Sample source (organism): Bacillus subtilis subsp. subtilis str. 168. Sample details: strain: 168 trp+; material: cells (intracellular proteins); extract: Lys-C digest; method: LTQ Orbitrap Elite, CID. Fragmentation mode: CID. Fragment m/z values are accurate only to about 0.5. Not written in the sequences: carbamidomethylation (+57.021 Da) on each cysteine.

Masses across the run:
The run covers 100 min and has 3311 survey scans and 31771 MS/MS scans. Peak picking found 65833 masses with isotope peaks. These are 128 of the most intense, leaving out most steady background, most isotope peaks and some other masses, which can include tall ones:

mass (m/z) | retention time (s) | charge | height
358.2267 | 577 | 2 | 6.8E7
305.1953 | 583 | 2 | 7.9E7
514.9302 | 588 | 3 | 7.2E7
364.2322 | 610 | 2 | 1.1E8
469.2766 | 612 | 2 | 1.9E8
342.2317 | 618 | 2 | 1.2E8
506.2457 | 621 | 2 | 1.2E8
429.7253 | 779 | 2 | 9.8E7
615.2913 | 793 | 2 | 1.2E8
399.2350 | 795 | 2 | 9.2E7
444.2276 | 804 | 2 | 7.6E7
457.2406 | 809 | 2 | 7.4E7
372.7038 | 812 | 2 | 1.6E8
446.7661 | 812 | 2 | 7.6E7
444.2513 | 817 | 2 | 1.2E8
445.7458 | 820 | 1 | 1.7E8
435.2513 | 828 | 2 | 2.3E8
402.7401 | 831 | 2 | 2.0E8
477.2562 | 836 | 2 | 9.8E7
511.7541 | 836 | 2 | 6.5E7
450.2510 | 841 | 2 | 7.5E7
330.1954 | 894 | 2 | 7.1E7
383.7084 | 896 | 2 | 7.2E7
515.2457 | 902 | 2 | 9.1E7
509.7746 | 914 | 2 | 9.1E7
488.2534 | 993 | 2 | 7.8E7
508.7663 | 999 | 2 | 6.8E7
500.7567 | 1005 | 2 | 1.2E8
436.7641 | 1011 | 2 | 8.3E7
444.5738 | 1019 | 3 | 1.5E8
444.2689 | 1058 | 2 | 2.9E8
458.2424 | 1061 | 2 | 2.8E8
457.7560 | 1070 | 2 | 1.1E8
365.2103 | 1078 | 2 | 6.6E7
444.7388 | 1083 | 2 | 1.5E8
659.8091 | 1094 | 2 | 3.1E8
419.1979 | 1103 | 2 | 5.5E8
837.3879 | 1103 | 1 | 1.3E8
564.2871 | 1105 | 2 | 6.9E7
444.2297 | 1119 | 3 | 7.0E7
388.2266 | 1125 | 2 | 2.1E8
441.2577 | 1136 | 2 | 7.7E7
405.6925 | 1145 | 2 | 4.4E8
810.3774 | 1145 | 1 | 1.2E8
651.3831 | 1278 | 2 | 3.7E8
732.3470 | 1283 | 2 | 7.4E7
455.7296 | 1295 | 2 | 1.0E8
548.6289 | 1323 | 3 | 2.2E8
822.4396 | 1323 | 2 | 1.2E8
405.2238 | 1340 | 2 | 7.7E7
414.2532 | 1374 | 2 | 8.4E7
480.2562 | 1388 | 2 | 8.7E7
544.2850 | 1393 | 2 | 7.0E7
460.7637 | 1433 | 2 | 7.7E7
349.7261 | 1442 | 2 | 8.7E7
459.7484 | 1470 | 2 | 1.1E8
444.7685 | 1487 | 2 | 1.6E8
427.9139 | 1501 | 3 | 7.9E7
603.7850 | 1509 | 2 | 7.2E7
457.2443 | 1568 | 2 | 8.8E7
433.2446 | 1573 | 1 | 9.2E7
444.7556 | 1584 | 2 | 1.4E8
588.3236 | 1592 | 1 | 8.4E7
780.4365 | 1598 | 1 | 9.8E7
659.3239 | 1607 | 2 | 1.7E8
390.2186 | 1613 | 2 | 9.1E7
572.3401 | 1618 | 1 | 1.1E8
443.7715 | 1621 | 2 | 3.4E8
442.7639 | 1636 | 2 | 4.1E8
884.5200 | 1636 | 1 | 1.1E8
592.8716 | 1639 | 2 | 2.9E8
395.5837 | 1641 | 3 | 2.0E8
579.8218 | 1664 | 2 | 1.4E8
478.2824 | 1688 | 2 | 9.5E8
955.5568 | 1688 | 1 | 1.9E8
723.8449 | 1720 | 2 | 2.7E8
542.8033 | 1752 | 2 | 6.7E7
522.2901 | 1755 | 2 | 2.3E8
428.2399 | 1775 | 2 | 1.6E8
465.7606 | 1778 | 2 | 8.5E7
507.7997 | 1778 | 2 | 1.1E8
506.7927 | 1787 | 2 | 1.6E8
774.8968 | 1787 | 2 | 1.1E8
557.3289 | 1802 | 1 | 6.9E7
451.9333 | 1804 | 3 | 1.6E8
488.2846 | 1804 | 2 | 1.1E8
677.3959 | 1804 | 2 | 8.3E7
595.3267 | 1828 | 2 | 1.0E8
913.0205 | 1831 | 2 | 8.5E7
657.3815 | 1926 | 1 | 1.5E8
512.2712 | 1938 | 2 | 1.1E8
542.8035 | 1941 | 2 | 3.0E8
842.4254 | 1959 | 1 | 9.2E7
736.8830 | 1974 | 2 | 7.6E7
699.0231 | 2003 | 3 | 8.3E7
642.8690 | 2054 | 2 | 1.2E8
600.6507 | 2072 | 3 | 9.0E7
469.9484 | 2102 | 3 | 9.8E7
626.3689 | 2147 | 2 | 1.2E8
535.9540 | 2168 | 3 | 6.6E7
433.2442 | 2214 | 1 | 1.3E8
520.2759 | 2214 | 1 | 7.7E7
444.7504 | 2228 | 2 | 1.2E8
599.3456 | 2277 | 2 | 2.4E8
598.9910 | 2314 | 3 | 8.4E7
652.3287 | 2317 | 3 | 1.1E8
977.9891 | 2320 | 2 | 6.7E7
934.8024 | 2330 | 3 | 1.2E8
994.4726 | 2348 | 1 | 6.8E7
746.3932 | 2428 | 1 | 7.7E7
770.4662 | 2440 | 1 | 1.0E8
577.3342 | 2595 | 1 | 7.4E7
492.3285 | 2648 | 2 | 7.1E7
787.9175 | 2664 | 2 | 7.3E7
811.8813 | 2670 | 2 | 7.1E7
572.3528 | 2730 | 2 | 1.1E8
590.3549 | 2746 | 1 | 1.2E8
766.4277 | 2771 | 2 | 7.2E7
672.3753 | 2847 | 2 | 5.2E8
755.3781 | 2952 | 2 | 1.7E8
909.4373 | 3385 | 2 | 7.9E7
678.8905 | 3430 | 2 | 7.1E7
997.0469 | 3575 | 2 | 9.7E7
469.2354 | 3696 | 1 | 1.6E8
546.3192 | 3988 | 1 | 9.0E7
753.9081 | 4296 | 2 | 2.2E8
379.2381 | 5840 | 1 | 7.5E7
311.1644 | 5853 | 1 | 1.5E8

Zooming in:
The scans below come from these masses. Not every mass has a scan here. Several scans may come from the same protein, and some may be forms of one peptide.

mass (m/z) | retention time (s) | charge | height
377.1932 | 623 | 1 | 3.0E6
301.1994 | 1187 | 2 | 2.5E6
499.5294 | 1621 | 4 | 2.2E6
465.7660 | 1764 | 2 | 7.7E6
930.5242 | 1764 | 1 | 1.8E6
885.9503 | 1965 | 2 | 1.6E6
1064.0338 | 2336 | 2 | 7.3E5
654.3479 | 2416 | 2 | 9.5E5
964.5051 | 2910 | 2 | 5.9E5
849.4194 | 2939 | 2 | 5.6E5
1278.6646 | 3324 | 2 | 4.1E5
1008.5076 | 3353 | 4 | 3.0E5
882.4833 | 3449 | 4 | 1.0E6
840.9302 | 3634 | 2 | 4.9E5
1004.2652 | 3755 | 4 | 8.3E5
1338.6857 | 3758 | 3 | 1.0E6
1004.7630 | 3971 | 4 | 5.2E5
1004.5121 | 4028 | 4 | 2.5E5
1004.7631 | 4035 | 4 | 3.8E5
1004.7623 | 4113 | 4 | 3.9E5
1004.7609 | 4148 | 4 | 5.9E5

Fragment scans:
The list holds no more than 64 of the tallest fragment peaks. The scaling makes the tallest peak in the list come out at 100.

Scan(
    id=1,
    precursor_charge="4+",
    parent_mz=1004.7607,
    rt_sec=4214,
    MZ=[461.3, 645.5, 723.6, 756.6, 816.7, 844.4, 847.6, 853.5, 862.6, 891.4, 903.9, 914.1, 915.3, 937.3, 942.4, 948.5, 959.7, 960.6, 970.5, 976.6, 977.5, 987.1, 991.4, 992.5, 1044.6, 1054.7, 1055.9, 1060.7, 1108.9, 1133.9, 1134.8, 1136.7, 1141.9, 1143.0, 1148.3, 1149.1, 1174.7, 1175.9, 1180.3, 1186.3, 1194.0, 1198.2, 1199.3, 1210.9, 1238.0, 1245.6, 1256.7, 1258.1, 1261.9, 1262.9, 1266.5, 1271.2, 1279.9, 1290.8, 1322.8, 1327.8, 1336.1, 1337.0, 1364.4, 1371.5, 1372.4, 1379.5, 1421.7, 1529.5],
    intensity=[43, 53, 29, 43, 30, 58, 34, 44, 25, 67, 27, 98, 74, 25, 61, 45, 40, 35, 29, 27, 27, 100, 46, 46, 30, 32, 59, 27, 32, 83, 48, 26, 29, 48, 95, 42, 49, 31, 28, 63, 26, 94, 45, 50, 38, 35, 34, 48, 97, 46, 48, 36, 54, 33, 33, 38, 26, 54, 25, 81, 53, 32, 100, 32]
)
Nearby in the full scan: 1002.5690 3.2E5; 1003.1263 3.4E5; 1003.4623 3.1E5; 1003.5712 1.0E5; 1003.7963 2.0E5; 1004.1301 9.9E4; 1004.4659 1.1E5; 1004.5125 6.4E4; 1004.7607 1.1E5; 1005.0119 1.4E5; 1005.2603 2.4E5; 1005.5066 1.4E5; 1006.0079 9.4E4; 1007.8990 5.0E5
Identified fragments:
ion	m/z
y_4	461.3
y_6	645.5
y_8	844.4
y_9	959.7
b_20 2+	991.4
b_21 2+	1055.9
y_10	1060.7
b_23 2+	1133.9
y_11	1174.7
y_22-H2O 2+	1180.3
b_24 2+	1198.2
b_25 2+	1279.9
b_26 2+	1336.1
Matches:
1. VIGVGGGGNNAVNRMIEN[Deamidated]EVQGVEYIAVNTDAQALNLSK as its M+1 isotope (0.25)
2. VIGVGGGGN[Deamidated]NAVNRMIENEVQGVEYIAVNTDAQALNLSK as its M+1 isotope (0.10)
3. VIGVGGGGNNAVN[Deamidated]R[Deamidated]MIENEVQGVEYIAVNTDAQALNLSK (0.10)
4. VIGVGGGGNNAVNR[Deamidated]MIEN[Deamidated]EVQGVEYIAVNTDAQALNLSK (0.10)
Protein: Cell division protein FtsZ (ftsZ, P17865), if the peptide is right

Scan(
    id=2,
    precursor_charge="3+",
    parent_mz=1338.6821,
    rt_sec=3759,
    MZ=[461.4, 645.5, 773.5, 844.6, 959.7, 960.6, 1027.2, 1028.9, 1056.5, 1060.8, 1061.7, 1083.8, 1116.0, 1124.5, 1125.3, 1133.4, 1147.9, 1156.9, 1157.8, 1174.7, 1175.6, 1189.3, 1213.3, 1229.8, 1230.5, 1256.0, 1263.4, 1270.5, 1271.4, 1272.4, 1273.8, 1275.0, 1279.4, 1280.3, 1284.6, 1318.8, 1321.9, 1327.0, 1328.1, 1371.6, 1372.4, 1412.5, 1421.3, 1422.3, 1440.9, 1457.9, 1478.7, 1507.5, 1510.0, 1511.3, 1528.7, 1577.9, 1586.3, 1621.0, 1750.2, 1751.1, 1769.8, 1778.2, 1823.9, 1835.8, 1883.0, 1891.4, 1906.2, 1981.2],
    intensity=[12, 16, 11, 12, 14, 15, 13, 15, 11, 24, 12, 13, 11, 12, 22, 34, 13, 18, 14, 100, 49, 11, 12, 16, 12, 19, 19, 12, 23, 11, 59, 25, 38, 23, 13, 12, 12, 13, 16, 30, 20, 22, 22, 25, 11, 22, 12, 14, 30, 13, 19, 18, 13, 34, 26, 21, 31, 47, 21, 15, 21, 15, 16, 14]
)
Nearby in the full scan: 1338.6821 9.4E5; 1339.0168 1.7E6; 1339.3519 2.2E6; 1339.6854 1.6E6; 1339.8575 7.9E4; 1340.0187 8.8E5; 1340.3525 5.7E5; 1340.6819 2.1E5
Identified fragments:
ion	m/z
y_4	461.4
y_6	645.5
y_7	773.5
y_8	844.6
y_9	959.7
y_10	1060.8
y_10 isotope	1061.7
b_22 2+	1083.8
b_23-H2O 2+	1124.5
b_23 2+	1133.4
y_11	1174.7
y_11 isotope	1175.6
b_25-H2O 2+	1270.5
y_12	1273.8
y_12 isotope	1275.0
b_25 2+	1279.4
b_27 2+	1371.6
y_14-NH3	1440.9
y_14	1457.9
b_16	1510.0
b_30 2+	1528.7
y_15	1621.0
y_16	1750.2
y_16 isotope	1751.1
y_35 2+	1823.9
b_37 2+	1891.4
y_18	1906.2
b_20	1981.2
Matches:
1. VIGVGGGGNNAVNRMIENEVQGVEYIAVNTDAQALNLSK (0.90)
Protein: Cell division protein FtsZ (ftsZ, P17865)

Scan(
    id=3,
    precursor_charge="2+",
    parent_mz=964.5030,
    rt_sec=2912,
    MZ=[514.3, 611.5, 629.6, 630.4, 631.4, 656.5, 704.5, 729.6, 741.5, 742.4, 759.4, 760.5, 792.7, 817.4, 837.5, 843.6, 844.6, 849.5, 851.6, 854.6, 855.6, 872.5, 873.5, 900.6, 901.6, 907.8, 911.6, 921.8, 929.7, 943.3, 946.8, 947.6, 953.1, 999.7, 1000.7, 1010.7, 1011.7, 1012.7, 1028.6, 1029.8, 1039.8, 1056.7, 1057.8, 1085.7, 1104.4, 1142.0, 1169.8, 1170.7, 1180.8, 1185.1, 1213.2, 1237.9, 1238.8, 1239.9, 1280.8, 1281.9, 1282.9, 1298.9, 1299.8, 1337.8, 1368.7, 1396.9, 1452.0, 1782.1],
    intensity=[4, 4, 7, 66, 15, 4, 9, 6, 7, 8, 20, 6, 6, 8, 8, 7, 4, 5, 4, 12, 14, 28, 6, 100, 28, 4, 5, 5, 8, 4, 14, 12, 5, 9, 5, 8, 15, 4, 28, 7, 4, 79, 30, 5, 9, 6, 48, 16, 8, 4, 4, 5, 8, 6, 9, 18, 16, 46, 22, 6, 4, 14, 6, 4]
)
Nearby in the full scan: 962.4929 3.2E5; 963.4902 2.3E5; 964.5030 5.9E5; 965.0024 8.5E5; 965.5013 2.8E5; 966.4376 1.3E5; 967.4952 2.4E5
Identified fragments:
ion	m/z
b_5-H2O	514.3
y_6	630.4
y_6 isotope	631.4
y_7	729.6
b_7-H2O	741.5
b_7-NH3	742.4
b_7	759.4
b_7 isotope	760.5
y_8	843.6
b_8-H2O	854.6
b_8-NH3	855.6
b_8	872.5
b_8 isotope	873.5
y_9	900.6
y_9 isotope	901.6
b_9-H2O	911.6
b_9	929.7
y_10	999.7
b_10-H2O	1010.7
b_10-NH3	1011.7
b_10-NH3 isotope	1012.7
b_10	1028.6
b_10 isotope	1029.8
y_11-NH3	1039.8
y_11	1056.7
y_11 isotope	1057.8
b_11	1085.7
y_12	1169.8
y_12 isotope	1170.7
b_13-H2O	1280.8
b_13	1298.9
b_13 isotope	1299.8
y_14	1396.9
b_18	1782.1
Matches:
1. TDDSLNIIGVGNVPSEGLK (0.99)
Protein: Cell division protein FtsA (ftsA, P28264)

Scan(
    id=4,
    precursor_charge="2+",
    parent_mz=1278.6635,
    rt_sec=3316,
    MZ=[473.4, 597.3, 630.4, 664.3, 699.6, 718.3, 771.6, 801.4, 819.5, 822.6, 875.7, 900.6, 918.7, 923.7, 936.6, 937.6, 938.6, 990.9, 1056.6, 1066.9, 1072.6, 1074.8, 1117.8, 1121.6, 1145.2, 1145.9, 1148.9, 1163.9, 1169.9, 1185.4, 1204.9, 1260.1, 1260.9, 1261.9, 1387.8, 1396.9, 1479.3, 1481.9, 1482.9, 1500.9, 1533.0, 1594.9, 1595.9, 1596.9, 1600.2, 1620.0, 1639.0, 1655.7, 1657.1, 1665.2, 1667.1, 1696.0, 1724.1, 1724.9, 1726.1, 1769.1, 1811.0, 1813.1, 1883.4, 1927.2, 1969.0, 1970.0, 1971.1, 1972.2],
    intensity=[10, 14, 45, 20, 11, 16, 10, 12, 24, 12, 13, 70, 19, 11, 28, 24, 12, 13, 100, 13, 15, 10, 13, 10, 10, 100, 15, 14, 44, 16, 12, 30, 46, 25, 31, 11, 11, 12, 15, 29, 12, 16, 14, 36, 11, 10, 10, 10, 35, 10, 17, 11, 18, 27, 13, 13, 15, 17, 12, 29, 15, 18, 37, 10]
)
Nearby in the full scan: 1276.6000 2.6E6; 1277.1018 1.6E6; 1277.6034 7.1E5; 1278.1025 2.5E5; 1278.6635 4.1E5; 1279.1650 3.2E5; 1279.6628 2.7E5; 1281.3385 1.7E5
Relative to scan 3, the neutral mass is about 628.32 Da heavier. The peaks in common include scan 3's y_6, y_9, y_11, y_12 and y_14. Moved by the same mass: that scan's b_7 to 1387.8 (b_13 here), b_8 to 1500.9 (b_14 here), b_10 to 1657.1 (b_16 here), b_13 to 1927.2 (b_19 here).
Identified fragments:
ion	m/z
y_6	630.4
y_9	900.6
y_11	1056.6
y_12	1169.9
b_13	1387.8
y_14	1396.9
b_14-H2O	1482.9
b_14	1500.9
y_16	1596.9
b_16-H2O	1639.0
b_16	1657.1
b_17-H2O	1696.0
b_18-NH3	1811.0
b_19	1927.2
Matches:
1. VIVGEMTDDSLNIIGVGNVPSEGLK (0.90)
Protein: Cell division protein FtsA (ftsA, P28264)

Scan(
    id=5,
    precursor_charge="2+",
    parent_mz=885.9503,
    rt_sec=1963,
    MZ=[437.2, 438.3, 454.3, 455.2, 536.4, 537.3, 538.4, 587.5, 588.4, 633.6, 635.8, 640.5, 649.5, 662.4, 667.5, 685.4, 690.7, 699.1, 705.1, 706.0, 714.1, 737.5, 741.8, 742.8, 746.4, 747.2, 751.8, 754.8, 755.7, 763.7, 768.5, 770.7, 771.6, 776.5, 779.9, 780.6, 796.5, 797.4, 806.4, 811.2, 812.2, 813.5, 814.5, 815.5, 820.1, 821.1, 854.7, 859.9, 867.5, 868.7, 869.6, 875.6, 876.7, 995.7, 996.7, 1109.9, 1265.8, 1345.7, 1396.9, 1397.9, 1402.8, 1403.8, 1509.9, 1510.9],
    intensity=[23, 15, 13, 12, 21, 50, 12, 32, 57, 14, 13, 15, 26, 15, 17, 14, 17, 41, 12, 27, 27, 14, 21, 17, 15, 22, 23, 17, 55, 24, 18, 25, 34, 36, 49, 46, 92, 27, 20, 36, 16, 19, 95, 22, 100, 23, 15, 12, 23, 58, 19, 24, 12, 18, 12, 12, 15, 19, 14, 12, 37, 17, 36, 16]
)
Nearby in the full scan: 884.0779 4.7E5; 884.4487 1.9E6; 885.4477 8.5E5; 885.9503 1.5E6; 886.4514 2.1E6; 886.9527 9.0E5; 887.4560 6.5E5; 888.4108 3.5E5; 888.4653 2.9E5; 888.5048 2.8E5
Identified fragments:
ion	m/z
b_14 2+	633.6
y_5	662.4
b_15 2+	699.1
y_15 2+	751.8
b_16 2+	755.7
y_6	776.5
y_16 2+	779.9
b_17 2+	820.1
y_7	875.6
y_7 isotope	876.7
b_12	995.7
b_12 isotope	996.7
b_14	1265.8
y_13	1345.7
b_15	1396.9
b_15 isotope	1397.9
y_14	1402.8
y_14 isotope	1403.8
b_16	1509.9
b_16 isotope	1510.9
Matches:
1. VIGVGGGGNNAVNRMIEN (0.99)
Protein: Cell division protein FtsZ (ftsZ, P17865)

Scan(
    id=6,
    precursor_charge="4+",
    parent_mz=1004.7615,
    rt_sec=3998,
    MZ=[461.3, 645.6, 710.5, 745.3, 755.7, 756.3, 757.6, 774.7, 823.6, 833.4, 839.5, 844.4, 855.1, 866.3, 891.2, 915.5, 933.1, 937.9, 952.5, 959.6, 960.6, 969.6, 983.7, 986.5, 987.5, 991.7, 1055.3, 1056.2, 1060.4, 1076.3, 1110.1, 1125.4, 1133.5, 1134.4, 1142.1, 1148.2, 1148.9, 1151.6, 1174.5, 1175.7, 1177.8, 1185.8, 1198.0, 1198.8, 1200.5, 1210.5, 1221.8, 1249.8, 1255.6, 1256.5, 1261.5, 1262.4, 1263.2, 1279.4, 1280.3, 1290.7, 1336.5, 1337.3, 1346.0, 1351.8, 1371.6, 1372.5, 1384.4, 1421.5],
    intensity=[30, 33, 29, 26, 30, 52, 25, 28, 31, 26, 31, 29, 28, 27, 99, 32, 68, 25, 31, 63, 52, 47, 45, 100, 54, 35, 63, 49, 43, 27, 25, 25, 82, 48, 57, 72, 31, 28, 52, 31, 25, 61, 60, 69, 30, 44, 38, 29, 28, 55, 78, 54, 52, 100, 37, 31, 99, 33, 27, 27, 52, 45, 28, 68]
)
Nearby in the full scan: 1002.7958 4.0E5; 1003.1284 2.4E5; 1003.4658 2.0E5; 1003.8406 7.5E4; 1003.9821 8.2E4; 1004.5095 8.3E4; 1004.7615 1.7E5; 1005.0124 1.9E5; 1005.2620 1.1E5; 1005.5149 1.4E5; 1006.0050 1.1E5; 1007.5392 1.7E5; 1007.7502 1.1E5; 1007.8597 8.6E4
Identified fragments:
ion	m/z
y_4	461.3
y_6	645.6
y_8	844.4
y_9	959.6
b_20 2+	991.7
y_10	1060.4
b_23 2+	1133.5
y_11	1174.5
b_24 2+	1198.0
y_12-H2O	1255.6
b_26 2+	1336.5
b_27 2+	1371.6
b_28 2+	1421.5
Matches:
1. VIGVGGGGN[Deamidated]NAVNRMIENEVQGVEYIAVNTDAQALNLSK as its M+1 isotope (0.60)
Protein: Cell division protein FtsZ (ftsZ, P17865), if the peptide is right

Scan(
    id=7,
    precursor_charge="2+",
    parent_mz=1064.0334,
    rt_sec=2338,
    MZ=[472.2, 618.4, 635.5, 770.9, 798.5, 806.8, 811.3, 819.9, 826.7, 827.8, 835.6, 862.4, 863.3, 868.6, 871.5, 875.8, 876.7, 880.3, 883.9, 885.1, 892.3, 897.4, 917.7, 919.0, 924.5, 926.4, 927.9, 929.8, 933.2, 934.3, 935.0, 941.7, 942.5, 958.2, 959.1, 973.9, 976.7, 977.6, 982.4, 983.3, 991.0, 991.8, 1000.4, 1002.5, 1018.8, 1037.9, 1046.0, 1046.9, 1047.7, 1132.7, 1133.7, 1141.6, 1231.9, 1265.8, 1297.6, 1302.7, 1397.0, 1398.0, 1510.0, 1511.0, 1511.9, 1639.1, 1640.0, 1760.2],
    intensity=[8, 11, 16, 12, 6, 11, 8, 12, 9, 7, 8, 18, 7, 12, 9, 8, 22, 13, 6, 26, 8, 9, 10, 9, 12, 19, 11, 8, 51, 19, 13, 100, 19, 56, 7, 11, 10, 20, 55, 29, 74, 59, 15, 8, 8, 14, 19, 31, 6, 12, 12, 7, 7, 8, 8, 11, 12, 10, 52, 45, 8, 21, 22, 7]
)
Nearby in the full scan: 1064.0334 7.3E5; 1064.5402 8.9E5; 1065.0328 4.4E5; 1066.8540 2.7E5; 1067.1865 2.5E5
Relative to scan 5, this peptide measures about 356.17 Da heavier. Shared peaks include scan 5's b_14, b_15 and b_16. Moved by the same mass, divided by the ion's charge: scan 5's y_5 to 1018.8 (y_8 here), y_6 to 1132.7 (y_9 here), y_7 to 1231.9 (y_10 here), y_15 2+ to 929.8 (y_18 2+ here), y_16 2+ to 958.2 (y_19 2+ here).
Identified fragments:
ion	m/z
y_4-NH3	472.2
y_5	618.4
y_7	862.4
y_7 isotope	863.3
y_17 2+	880.3
y_18 2+	929.8
b_19 2+	941.7
y_19 2+	958.2
b_12-H2O	977.6
b_20 2+	991.0
y_8	1018.8
y_9	1132.7
y_10	1231.9
b_14	1265.8
y_11	1302.7
b_15	1397.0
b_15 isotope	1398.0
b_16	1510.0
b_16 isotope	1511.0
b_17	1639.1
b_17 isotope	1640.0
Matches:
1. VIGVGGGGNNAVNRMIENEVQ (0.99)
Protein: Cell division protein FtsZ (ftsZ, P17865)

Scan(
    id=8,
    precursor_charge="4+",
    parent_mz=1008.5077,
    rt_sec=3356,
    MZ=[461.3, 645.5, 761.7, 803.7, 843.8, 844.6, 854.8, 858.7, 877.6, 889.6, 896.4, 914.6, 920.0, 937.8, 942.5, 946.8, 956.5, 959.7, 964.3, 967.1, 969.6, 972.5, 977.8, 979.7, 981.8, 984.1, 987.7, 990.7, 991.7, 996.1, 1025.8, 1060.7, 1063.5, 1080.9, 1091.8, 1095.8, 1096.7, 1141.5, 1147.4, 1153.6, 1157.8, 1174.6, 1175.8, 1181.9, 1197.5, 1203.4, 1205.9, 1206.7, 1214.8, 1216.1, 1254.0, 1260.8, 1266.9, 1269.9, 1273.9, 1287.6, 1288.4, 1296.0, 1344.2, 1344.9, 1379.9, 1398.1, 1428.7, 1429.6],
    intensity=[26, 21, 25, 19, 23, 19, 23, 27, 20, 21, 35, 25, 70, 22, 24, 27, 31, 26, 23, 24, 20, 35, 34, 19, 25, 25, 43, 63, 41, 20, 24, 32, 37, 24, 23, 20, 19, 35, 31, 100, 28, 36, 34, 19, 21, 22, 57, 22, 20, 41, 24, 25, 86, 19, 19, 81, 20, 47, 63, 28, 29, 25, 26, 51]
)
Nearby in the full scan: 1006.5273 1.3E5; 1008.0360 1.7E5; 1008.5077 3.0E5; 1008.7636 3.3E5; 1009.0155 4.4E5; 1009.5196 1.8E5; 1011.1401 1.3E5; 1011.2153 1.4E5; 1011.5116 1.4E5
Identified fragments:
ion	m/z
y_4	461.3
y_6	645.5
b_11	896.4
y_9-NH3	942.5
y_9	959.7
y_10	1060.7
b_21 2+	1063.5
b_23 2+	1141.5
y_11	1174.6
b_24 2+	1205.9
b_14	1266.9
y_12 or y_37 3+	1273.9
b_25 2+	1287.6
b_26 2+	1344.2
y_13	1344.9
b_27 2+	1379.9
b_28 2+	1429.6
Matches:
1. VIGVGGGGNNAVNR[Deamidated]M[Oxidation]IENEVQGVEYIAVNTDAQALNLSK (0.35)
2. VIGVGGGGNNAVNRM[Oxidation]IEN[Deamidated]EVQGVEYIAVNTDAQALNLSK (0.15)
3. VIGVGGGGNNAVN[Deamidated]RM[Oxidation]IENEVQGVEYIAVNTDAQALNLSK (0.15)
4. VIGVGGGGNNAVNRM[Oxidation]IENEVQ[Deamidated]GVEYIAVNTDAQALNLSK (0.15)
Protein: Cell division protein FtsZ (ftsZ, P17865), if the peptide is right

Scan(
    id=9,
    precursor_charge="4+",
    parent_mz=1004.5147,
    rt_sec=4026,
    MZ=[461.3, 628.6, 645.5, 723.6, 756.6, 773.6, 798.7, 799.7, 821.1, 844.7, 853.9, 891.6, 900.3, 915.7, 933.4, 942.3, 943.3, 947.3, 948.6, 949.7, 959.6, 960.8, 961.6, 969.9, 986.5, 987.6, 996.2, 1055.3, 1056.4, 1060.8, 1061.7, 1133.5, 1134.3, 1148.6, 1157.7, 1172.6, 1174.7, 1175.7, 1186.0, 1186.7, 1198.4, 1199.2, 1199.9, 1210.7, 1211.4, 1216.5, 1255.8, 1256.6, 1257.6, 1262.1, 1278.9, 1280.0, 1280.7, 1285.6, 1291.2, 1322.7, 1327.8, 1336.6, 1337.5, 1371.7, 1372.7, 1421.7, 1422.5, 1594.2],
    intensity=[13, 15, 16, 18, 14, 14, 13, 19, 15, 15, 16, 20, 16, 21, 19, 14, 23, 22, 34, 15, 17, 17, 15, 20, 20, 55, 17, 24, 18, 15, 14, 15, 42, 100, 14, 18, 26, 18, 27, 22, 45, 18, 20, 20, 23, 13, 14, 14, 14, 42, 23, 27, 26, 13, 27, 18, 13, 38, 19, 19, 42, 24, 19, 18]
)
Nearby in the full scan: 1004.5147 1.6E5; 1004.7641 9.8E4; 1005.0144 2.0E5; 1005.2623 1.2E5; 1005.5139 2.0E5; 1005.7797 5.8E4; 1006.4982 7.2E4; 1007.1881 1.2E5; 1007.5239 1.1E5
Identified fragments:
ion	m/z
y_4	461.3
y_6	645.5
y_7	773.6
y_8	844.7
y_9	959.6
b_21 2+	1055.3
y_10	1060.8
b_23 2+	1133.5
y_11	1174.7
y_11 isotope	1175.7
Matches:
1. VIGVGGGGNNAVNRMIENEVQGVEYIAVNTDAQALNLSK as its M+1 isotope (0.20)
2. VIGVGGGGN[Deamidated]NAVNRMIENEVQGVEYIAVNTDAQALNLSK (0.15)
3. VIGVGGGGNN[Deamidated]AVNRMIENEVQGVEYIAVNTDAQALNLSK (0.15)
4. VIGVGGGGNNAVN[Deamidated]RMIENEVQGVEYIAVNTDAQALNLSK (0.10)
Protein: Cell division protein FtsZ (ftsZ, P17865), if the peptide is right

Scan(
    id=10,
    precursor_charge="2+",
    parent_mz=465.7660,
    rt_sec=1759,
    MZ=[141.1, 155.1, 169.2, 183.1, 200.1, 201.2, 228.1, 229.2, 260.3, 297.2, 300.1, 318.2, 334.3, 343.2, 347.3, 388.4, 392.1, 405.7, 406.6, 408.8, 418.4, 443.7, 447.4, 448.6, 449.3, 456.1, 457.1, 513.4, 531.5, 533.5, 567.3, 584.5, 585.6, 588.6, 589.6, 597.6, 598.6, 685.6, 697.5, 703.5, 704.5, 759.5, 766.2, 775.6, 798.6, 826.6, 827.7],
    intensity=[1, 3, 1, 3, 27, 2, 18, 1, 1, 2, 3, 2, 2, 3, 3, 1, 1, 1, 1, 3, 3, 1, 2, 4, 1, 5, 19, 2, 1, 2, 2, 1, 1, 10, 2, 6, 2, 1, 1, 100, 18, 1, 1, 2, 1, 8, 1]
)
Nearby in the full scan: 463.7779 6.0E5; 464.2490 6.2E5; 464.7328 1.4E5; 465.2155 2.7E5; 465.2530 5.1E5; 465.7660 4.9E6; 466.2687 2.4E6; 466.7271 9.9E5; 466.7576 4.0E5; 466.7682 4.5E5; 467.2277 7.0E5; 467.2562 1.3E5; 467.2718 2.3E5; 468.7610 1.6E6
Identified fragments:
ion	m/z
a_2	200.1
b_2	228.1
b_3	343.2
y_3	347.3
y_8 2+	408.8
y_4	418.4
precursor-H2O 2+	457.1
y_6	588.6
y_6 isotope	589.6
y_7	703.5
y_7 isotope	704.5
Matches:
1. NIDGLASIK (0.99)
Protein: Cell division protein FtsZ (ftsZ, P17865)

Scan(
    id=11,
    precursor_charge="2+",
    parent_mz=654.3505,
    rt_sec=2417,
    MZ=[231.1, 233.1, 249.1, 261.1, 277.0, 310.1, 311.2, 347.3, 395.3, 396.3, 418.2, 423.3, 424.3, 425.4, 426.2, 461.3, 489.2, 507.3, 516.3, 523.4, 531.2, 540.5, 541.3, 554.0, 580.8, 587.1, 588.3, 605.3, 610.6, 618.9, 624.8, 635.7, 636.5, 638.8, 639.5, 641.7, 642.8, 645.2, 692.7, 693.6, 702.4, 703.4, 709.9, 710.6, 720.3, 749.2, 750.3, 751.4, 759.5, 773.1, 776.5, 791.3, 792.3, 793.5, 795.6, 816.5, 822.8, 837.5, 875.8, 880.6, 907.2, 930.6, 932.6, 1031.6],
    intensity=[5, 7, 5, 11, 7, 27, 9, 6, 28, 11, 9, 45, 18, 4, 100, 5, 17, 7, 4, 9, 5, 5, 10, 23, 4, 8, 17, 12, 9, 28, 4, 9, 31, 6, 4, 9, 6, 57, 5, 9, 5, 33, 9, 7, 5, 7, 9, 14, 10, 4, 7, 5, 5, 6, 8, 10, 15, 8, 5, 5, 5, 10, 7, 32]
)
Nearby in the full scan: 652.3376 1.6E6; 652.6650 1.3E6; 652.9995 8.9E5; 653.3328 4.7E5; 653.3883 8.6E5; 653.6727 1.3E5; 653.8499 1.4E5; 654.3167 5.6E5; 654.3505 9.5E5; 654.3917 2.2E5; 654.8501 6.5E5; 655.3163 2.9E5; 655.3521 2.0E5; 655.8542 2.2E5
Against scan 10, this peptide measures about 377.17 Da heavier. Recurring here: that scan's y_3, y_4 and y_7. Shifted by that mass: that scan's b_2 to 605.3 (b_5 here), b_3 to 720.3 (b_6 here).
Identified fragments:
ion	m/z
a_2	249.1
b_2	277.0
y_3	347.3
y_4	418.2
y_10 2+	516.3
b_5-NH3	588.3
b_5	605.3
precursor-H2O 2+	645.2
b_6-H2O	702.4
y_7	703.4
b_6	720.3
y_8	816.5
y_9	930.6
y_10	1031.6
Matches:
1. FETNIDGLASIK (0.90)
Protein: Cell division protein FtsZ (ftsZ, P17865)

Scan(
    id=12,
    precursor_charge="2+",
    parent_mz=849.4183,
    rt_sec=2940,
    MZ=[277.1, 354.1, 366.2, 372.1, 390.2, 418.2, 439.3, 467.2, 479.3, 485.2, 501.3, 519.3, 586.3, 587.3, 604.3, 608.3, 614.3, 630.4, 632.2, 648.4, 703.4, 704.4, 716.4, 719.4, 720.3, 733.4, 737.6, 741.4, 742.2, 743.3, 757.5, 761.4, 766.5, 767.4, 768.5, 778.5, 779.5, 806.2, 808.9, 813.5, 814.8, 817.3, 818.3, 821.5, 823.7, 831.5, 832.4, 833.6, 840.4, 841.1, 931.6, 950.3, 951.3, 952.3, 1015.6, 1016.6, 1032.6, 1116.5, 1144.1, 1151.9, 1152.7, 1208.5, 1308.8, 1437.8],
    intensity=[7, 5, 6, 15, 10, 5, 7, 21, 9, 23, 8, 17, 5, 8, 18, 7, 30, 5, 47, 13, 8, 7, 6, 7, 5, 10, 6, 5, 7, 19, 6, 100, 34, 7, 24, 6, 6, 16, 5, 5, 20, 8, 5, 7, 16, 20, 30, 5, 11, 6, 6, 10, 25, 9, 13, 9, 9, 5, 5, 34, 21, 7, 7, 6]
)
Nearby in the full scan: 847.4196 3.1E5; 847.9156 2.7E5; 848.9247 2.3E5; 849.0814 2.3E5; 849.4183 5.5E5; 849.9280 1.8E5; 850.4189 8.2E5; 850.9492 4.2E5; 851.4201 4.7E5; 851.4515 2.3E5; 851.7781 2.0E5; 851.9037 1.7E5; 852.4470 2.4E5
Identified fragments:
ion	m/z
b_3-H2O	372.1
b_3	390.2
y_4	418.2
b_4-H2O	519.3
b_5-H2O	648.4
y_7	703.4
y_13 2+	719.4
precursor-H2O 2+	840.4
y_9	931.6
y_10-NH3	1015.6
y_10-NH3 isotope	1016.6
y_10	1032.6
y_12	1308.8
y_13	1437.8
Matches:
1. M[Oxidation]LEFETN[Deamidated]IDGLASIK (0.35)
Protein: Cell division protein FtsZ (ftsZ, P17865), if the peptide is right

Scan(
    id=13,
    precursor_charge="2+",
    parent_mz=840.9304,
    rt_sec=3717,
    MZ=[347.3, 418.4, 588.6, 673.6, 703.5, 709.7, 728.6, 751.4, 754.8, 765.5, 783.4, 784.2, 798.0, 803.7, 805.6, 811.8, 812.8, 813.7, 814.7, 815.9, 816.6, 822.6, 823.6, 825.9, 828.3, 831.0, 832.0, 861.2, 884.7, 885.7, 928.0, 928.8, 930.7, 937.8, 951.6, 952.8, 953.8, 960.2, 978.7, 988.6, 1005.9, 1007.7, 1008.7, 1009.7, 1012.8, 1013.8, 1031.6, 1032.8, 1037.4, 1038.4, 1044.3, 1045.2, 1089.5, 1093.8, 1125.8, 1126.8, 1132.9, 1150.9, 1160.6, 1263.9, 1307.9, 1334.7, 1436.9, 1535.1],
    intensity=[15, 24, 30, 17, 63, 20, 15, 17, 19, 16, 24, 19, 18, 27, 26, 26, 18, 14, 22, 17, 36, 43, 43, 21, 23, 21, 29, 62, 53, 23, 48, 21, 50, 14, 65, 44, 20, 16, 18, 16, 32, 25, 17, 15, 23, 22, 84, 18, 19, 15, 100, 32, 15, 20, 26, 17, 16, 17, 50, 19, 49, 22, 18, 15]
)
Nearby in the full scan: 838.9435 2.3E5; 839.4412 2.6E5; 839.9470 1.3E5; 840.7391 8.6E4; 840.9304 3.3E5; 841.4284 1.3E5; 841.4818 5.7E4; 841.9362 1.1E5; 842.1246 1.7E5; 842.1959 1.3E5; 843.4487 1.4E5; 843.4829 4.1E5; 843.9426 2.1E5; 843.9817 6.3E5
Against scan 11, the neutral mass is about 373.16 Da heavier. Recurring here: scan 11's y_3, y_4, y_7, y_8, y_9 and y_10. Shifted by that mass: that scan's b_5 to 978.7 (b_8 here), b_6 to 1093.8 (b_9 here).
Identified fragments:
ion	m/z
y_3	347.3
y_4	418.4
y_6	588.6
y_7	703.5
b_6	751.4
y_8	816.6
precursor-H2O 2+	832.0
y_9	930.7
b_8	978.7
y_10	1031.6
y_10 isotope	1032.8
b_9	1093.8
y_11	1160.6
b_11	1263.9
y_12	1307.9
b_12	1334.7
y_13	1436.9
Matches:
1. MLEFETNIDGLASIK (0.99)
Protein: Cell division protein FtsZ (ftsZ, P17865)

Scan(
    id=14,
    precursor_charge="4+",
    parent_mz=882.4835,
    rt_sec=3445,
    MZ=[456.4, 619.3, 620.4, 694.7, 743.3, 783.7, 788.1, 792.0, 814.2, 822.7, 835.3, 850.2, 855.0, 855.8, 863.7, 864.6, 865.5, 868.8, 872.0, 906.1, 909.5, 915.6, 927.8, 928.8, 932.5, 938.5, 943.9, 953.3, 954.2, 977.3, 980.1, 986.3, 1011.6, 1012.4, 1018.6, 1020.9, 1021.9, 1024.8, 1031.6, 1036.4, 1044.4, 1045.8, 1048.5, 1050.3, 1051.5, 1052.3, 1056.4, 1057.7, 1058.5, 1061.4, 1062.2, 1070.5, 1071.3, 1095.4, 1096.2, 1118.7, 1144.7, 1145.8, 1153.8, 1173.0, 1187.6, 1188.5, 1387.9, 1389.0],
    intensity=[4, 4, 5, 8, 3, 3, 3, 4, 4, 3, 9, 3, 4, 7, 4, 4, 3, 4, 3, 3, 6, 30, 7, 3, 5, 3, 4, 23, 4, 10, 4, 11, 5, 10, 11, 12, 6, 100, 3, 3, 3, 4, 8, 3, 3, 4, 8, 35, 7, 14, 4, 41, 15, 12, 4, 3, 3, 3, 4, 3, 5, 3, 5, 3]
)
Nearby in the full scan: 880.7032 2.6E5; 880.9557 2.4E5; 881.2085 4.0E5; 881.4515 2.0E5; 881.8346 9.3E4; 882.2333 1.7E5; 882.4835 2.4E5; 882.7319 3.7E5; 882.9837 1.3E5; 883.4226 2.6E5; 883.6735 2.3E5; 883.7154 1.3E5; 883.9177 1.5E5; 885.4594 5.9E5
Identified fragments:
ion	m/z
y_4	456.4
y_7	783.7
b_22 3+	835.3
b_24 3+	915.6
b_25 3+	953.3
b_17 2+ or y_18-H2O 2+	977.3
y_18 2+	986.3
b_18 2+	1020.9
y_9	1024.8
b_28 3+	1057.7
b_19-H2O 2+ or b_19-NH3 2+	1061.4
b_19 2+	1070.5
y_29 3+	1095.4
b_20 2+	1118.7
y_10	1153.8
y_12	1387.9
y_12 isotope	1389.0
Matches:
1. EIQVEDVRRVMEAAQVVSVPHEQLIVDVIPK as its M+1 isotope (0.60)
2. EIQ[Deamidated]VEDVRRVMEAAQVVSVPHEQLIVDVIPK (0.10)
3. EIQVEDVRRVMEAAQ[Deamidated]VVSVPHEQLIVDVIPK (0.05)
Protein: Cell division protein FtsA (ftsA, P28264), if the peptide is right

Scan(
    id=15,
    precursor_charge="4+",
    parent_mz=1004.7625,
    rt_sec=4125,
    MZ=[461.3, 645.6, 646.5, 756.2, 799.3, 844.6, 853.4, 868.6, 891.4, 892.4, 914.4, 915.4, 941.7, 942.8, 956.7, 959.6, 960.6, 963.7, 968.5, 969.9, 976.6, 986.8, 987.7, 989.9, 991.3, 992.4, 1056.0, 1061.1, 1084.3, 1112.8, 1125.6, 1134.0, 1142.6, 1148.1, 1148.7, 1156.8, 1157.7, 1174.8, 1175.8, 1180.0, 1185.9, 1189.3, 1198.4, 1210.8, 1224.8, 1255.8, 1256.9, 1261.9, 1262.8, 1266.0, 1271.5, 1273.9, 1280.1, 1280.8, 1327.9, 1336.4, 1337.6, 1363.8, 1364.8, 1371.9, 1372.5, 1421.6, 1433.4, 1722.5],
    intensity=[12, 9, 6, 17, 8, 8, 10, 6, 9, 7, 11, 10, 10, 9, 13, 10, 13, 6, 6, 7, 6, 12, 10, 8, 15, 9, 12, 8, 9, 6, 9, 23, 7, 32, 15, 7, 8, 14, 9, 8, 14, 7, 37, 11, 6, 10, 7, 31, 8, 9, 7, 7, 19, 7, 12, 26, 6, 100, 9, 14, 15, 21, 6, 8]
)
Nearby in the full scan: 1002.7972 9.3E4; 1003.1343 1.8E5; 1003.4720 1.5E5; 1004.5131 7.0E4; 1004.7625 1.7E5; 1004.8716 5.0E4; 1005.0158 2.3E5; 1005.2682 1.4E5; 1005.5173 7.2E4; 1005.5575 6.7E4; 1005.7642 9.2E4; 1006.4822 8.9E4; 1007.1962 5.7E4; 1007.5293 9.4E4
Identified fragments:
ion	m/z
y_4	461.3
y_6	645.6
b_16 2+	756.2
y_8	844.6
y_9	959.6
a_12	968.5
b_20 2+	991.3
b_21 2+	1056.0
b_22 2+	1084.3
b_23 2+	1134.0
y_11	1174.8
y_11 isotope	1175.8
b_24 2+	1198.4
b_25 2+	1280.1
b_26 2+	1336.4
b_27 2+	1371.9
b_28 2+	1421.6
Matches:
1. VIGVGGGGN[Deamidated]NAVNRMIENEVQGVEYIAVNTDAQALNLSK as its M+1 isotope (0.20)
2. VIGVGGGGNNAVN[Deamidated]RMIENEVQ[Deamidated]GVEYIAVNTDAQALNLSK (0.05)
3. VIGVGGGGN[Deamidated]NAVNRMIENEVQ[Deamidated]GVEYIAVNTDAQALNLSK (0.05)
4. VIGVGGGGNN[Deamidated]AVNRMIENEVQ[Deamidated]GVEYIAVNTDAQALNLSK (0.05)
Protein: Cell division protein FtsZ (ftsZ, P17865), if the peptide is right

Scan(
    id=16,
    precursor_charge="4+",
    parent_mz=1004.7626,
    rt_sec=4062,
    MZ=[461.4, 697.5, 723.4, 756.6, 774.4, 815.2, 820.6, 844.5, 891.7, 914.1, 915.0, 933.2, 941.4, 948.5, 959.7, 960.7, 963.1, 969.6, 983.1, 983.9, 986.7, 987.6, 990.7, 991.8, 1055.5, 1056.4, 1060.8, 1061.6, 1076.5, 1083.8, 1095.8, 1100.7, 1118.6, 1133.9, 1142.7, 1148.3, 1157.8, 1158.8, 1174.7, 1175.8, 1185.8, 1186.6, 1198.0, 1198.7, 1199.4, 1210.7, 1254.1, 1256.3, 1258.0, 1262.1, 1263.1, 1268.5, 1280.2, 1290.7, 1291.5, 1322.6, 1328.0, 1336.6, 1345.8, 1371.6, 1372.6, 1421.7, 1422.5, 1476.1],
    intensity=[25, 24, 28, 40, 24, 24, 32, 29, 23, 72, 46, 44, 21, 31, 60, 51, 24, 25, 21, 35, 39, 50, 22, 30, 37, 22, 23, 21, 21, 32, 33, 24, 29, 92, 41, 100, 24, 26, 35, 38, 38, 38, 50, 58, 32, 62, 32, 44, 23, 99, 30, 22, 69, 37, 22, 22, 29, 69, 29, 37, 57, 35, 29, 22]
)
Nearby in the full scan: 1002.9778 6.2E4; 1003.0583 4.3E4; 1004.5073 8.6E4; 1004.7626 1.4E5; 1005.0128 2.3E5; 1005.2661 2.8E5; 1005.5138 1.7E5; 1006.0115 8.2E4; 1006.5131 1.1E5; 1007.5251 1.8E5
Identified fragments:
ion	m/z
y_4	461.4
b_17 2+	820.6
y_8	844.5
y_9-H2O	941.4
y_9	959.7
b_20 2+	991.8
b_21 2+	1055.5
y_10	1060.8
b_23 2+	1133.9
y_11	1174.7
b_24 2+	1198.0
y_37 3+	1268.5
b_26 2+	1336.6
b_27 2+	1371.6
Matches:
1. VIGVGGGGN[Deamidated]NAVNRMIENEVQGVEYIAVNTDAQALNLSK as its M+1 isotope (0.25)
2. VIGVGGGGNN[Deamidated]AVNRMIENEVQGVEYIAVNTDAQALNLSK as its M+1 isotope (0.25)
Protein: Cell division protein FtsZ (ftsZ, P17865), if the peptide is right

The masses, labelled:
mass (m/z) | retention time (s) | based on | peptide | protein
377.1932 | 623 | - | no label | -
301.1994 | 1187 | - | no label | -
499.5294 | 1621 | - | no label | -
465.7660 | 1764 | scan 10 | NIDGLASIK | ftsZ
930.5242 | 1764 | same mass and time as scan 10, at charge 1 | NIDGLASIK | ftsZ
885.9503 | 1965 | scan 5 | VIGVGGGGNNAVNRMIEN | ftsZ
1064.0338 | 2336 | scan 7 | VIGVGGGGNNAVNRMIENEVQ | ftsZ
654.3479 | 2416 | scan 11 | FETNIDGLASIK | ftsZ
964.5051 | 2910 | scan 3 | TDDSLNIIGVGNVPSEGLK | ftsA
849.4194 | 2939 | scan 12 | M[Oxidation]LEFETN[Deamidated]IDGLASIK (only a guess) | ftsZ, if the peptide is right
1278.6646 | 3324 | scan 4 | VIVGEMTDDSLNIIGVGNVPSEGLK | ftsA
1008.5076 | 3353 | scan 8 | VIGVGGGGNNAVNR[Deamidated]M[Oxidation]IENEVQGVEYIAVNTDAQALNLSK (only a guess) | ftsZ, if the peptide is right
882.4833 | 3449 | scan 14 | EIQVEDVRRVMEAAQVVSVPHEQLIVDVIPK as its M+1 isotope (uncertain) | ftsA, if the peptide is right
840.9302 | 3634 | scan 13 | MLEFETNIDGLASIK | ftsZ
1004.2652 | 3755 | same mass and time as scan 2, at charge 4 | VIGVGGGGNNAVNRMIENEVQGVEYIAVNTDAQALNLSK | ftsZ
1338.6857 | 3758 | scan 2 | VIGVGGGGNNAVNRMIENEVQGVEYIAVNTDAQALNLSK | ftsZ
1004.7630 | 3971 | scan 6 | VIGVGGGGN[Deamidated]NAVNRMIENEVQGVEYIAVNTDAQALNLSK as its M+1 isotope (uncertain) | ftsZ, if the peptide is right
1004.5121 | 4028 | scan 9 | VIGVGGGGNNAVNRMIENEVQGVEYIAVNTDAQALNLSK as its M+1 isotope (only a guess) | ftsZ, if the peptide is right
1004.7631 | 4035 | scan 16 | VIGVGGGGN[Deamidated]NAVNRMIENEVQGVEYIAVNTDAQALNLSK as its M+1 isotope (only a guess) | ftsZ, if the peptide is right
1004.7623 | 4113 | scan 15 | VIGVGGGGN[Deamidated]NAVNRMIENEVQGVEYIAVNTDAQALNLSK as its M+1 isotope (only a guess) | ftsZ, if the peptide is right
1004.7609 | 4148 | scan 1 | VIGVGGGGNNAVNRMIEN[Deamidated]EVQGVEYIAVNTDAQALNLSK as its M+1 isotope (only a guess) | ftsZ, if the peptide is right

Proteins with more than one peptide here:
- Scans 2, 5, 7, 10, 11 and 13: 6 peptides of Cell division protein FtsZ (ftsZ, P17865). These scans cover residues 1-54 of its 382 residues. Scans 1, 6, 8, 9, 12, 15 and 16 may belong here too.
- Scans 3 and 4: 2 peptides of Cell division protein FtsA (ftsA, P28264). These scans cover residues 19-43 of its 440 residues. Scan 14 may belong here too.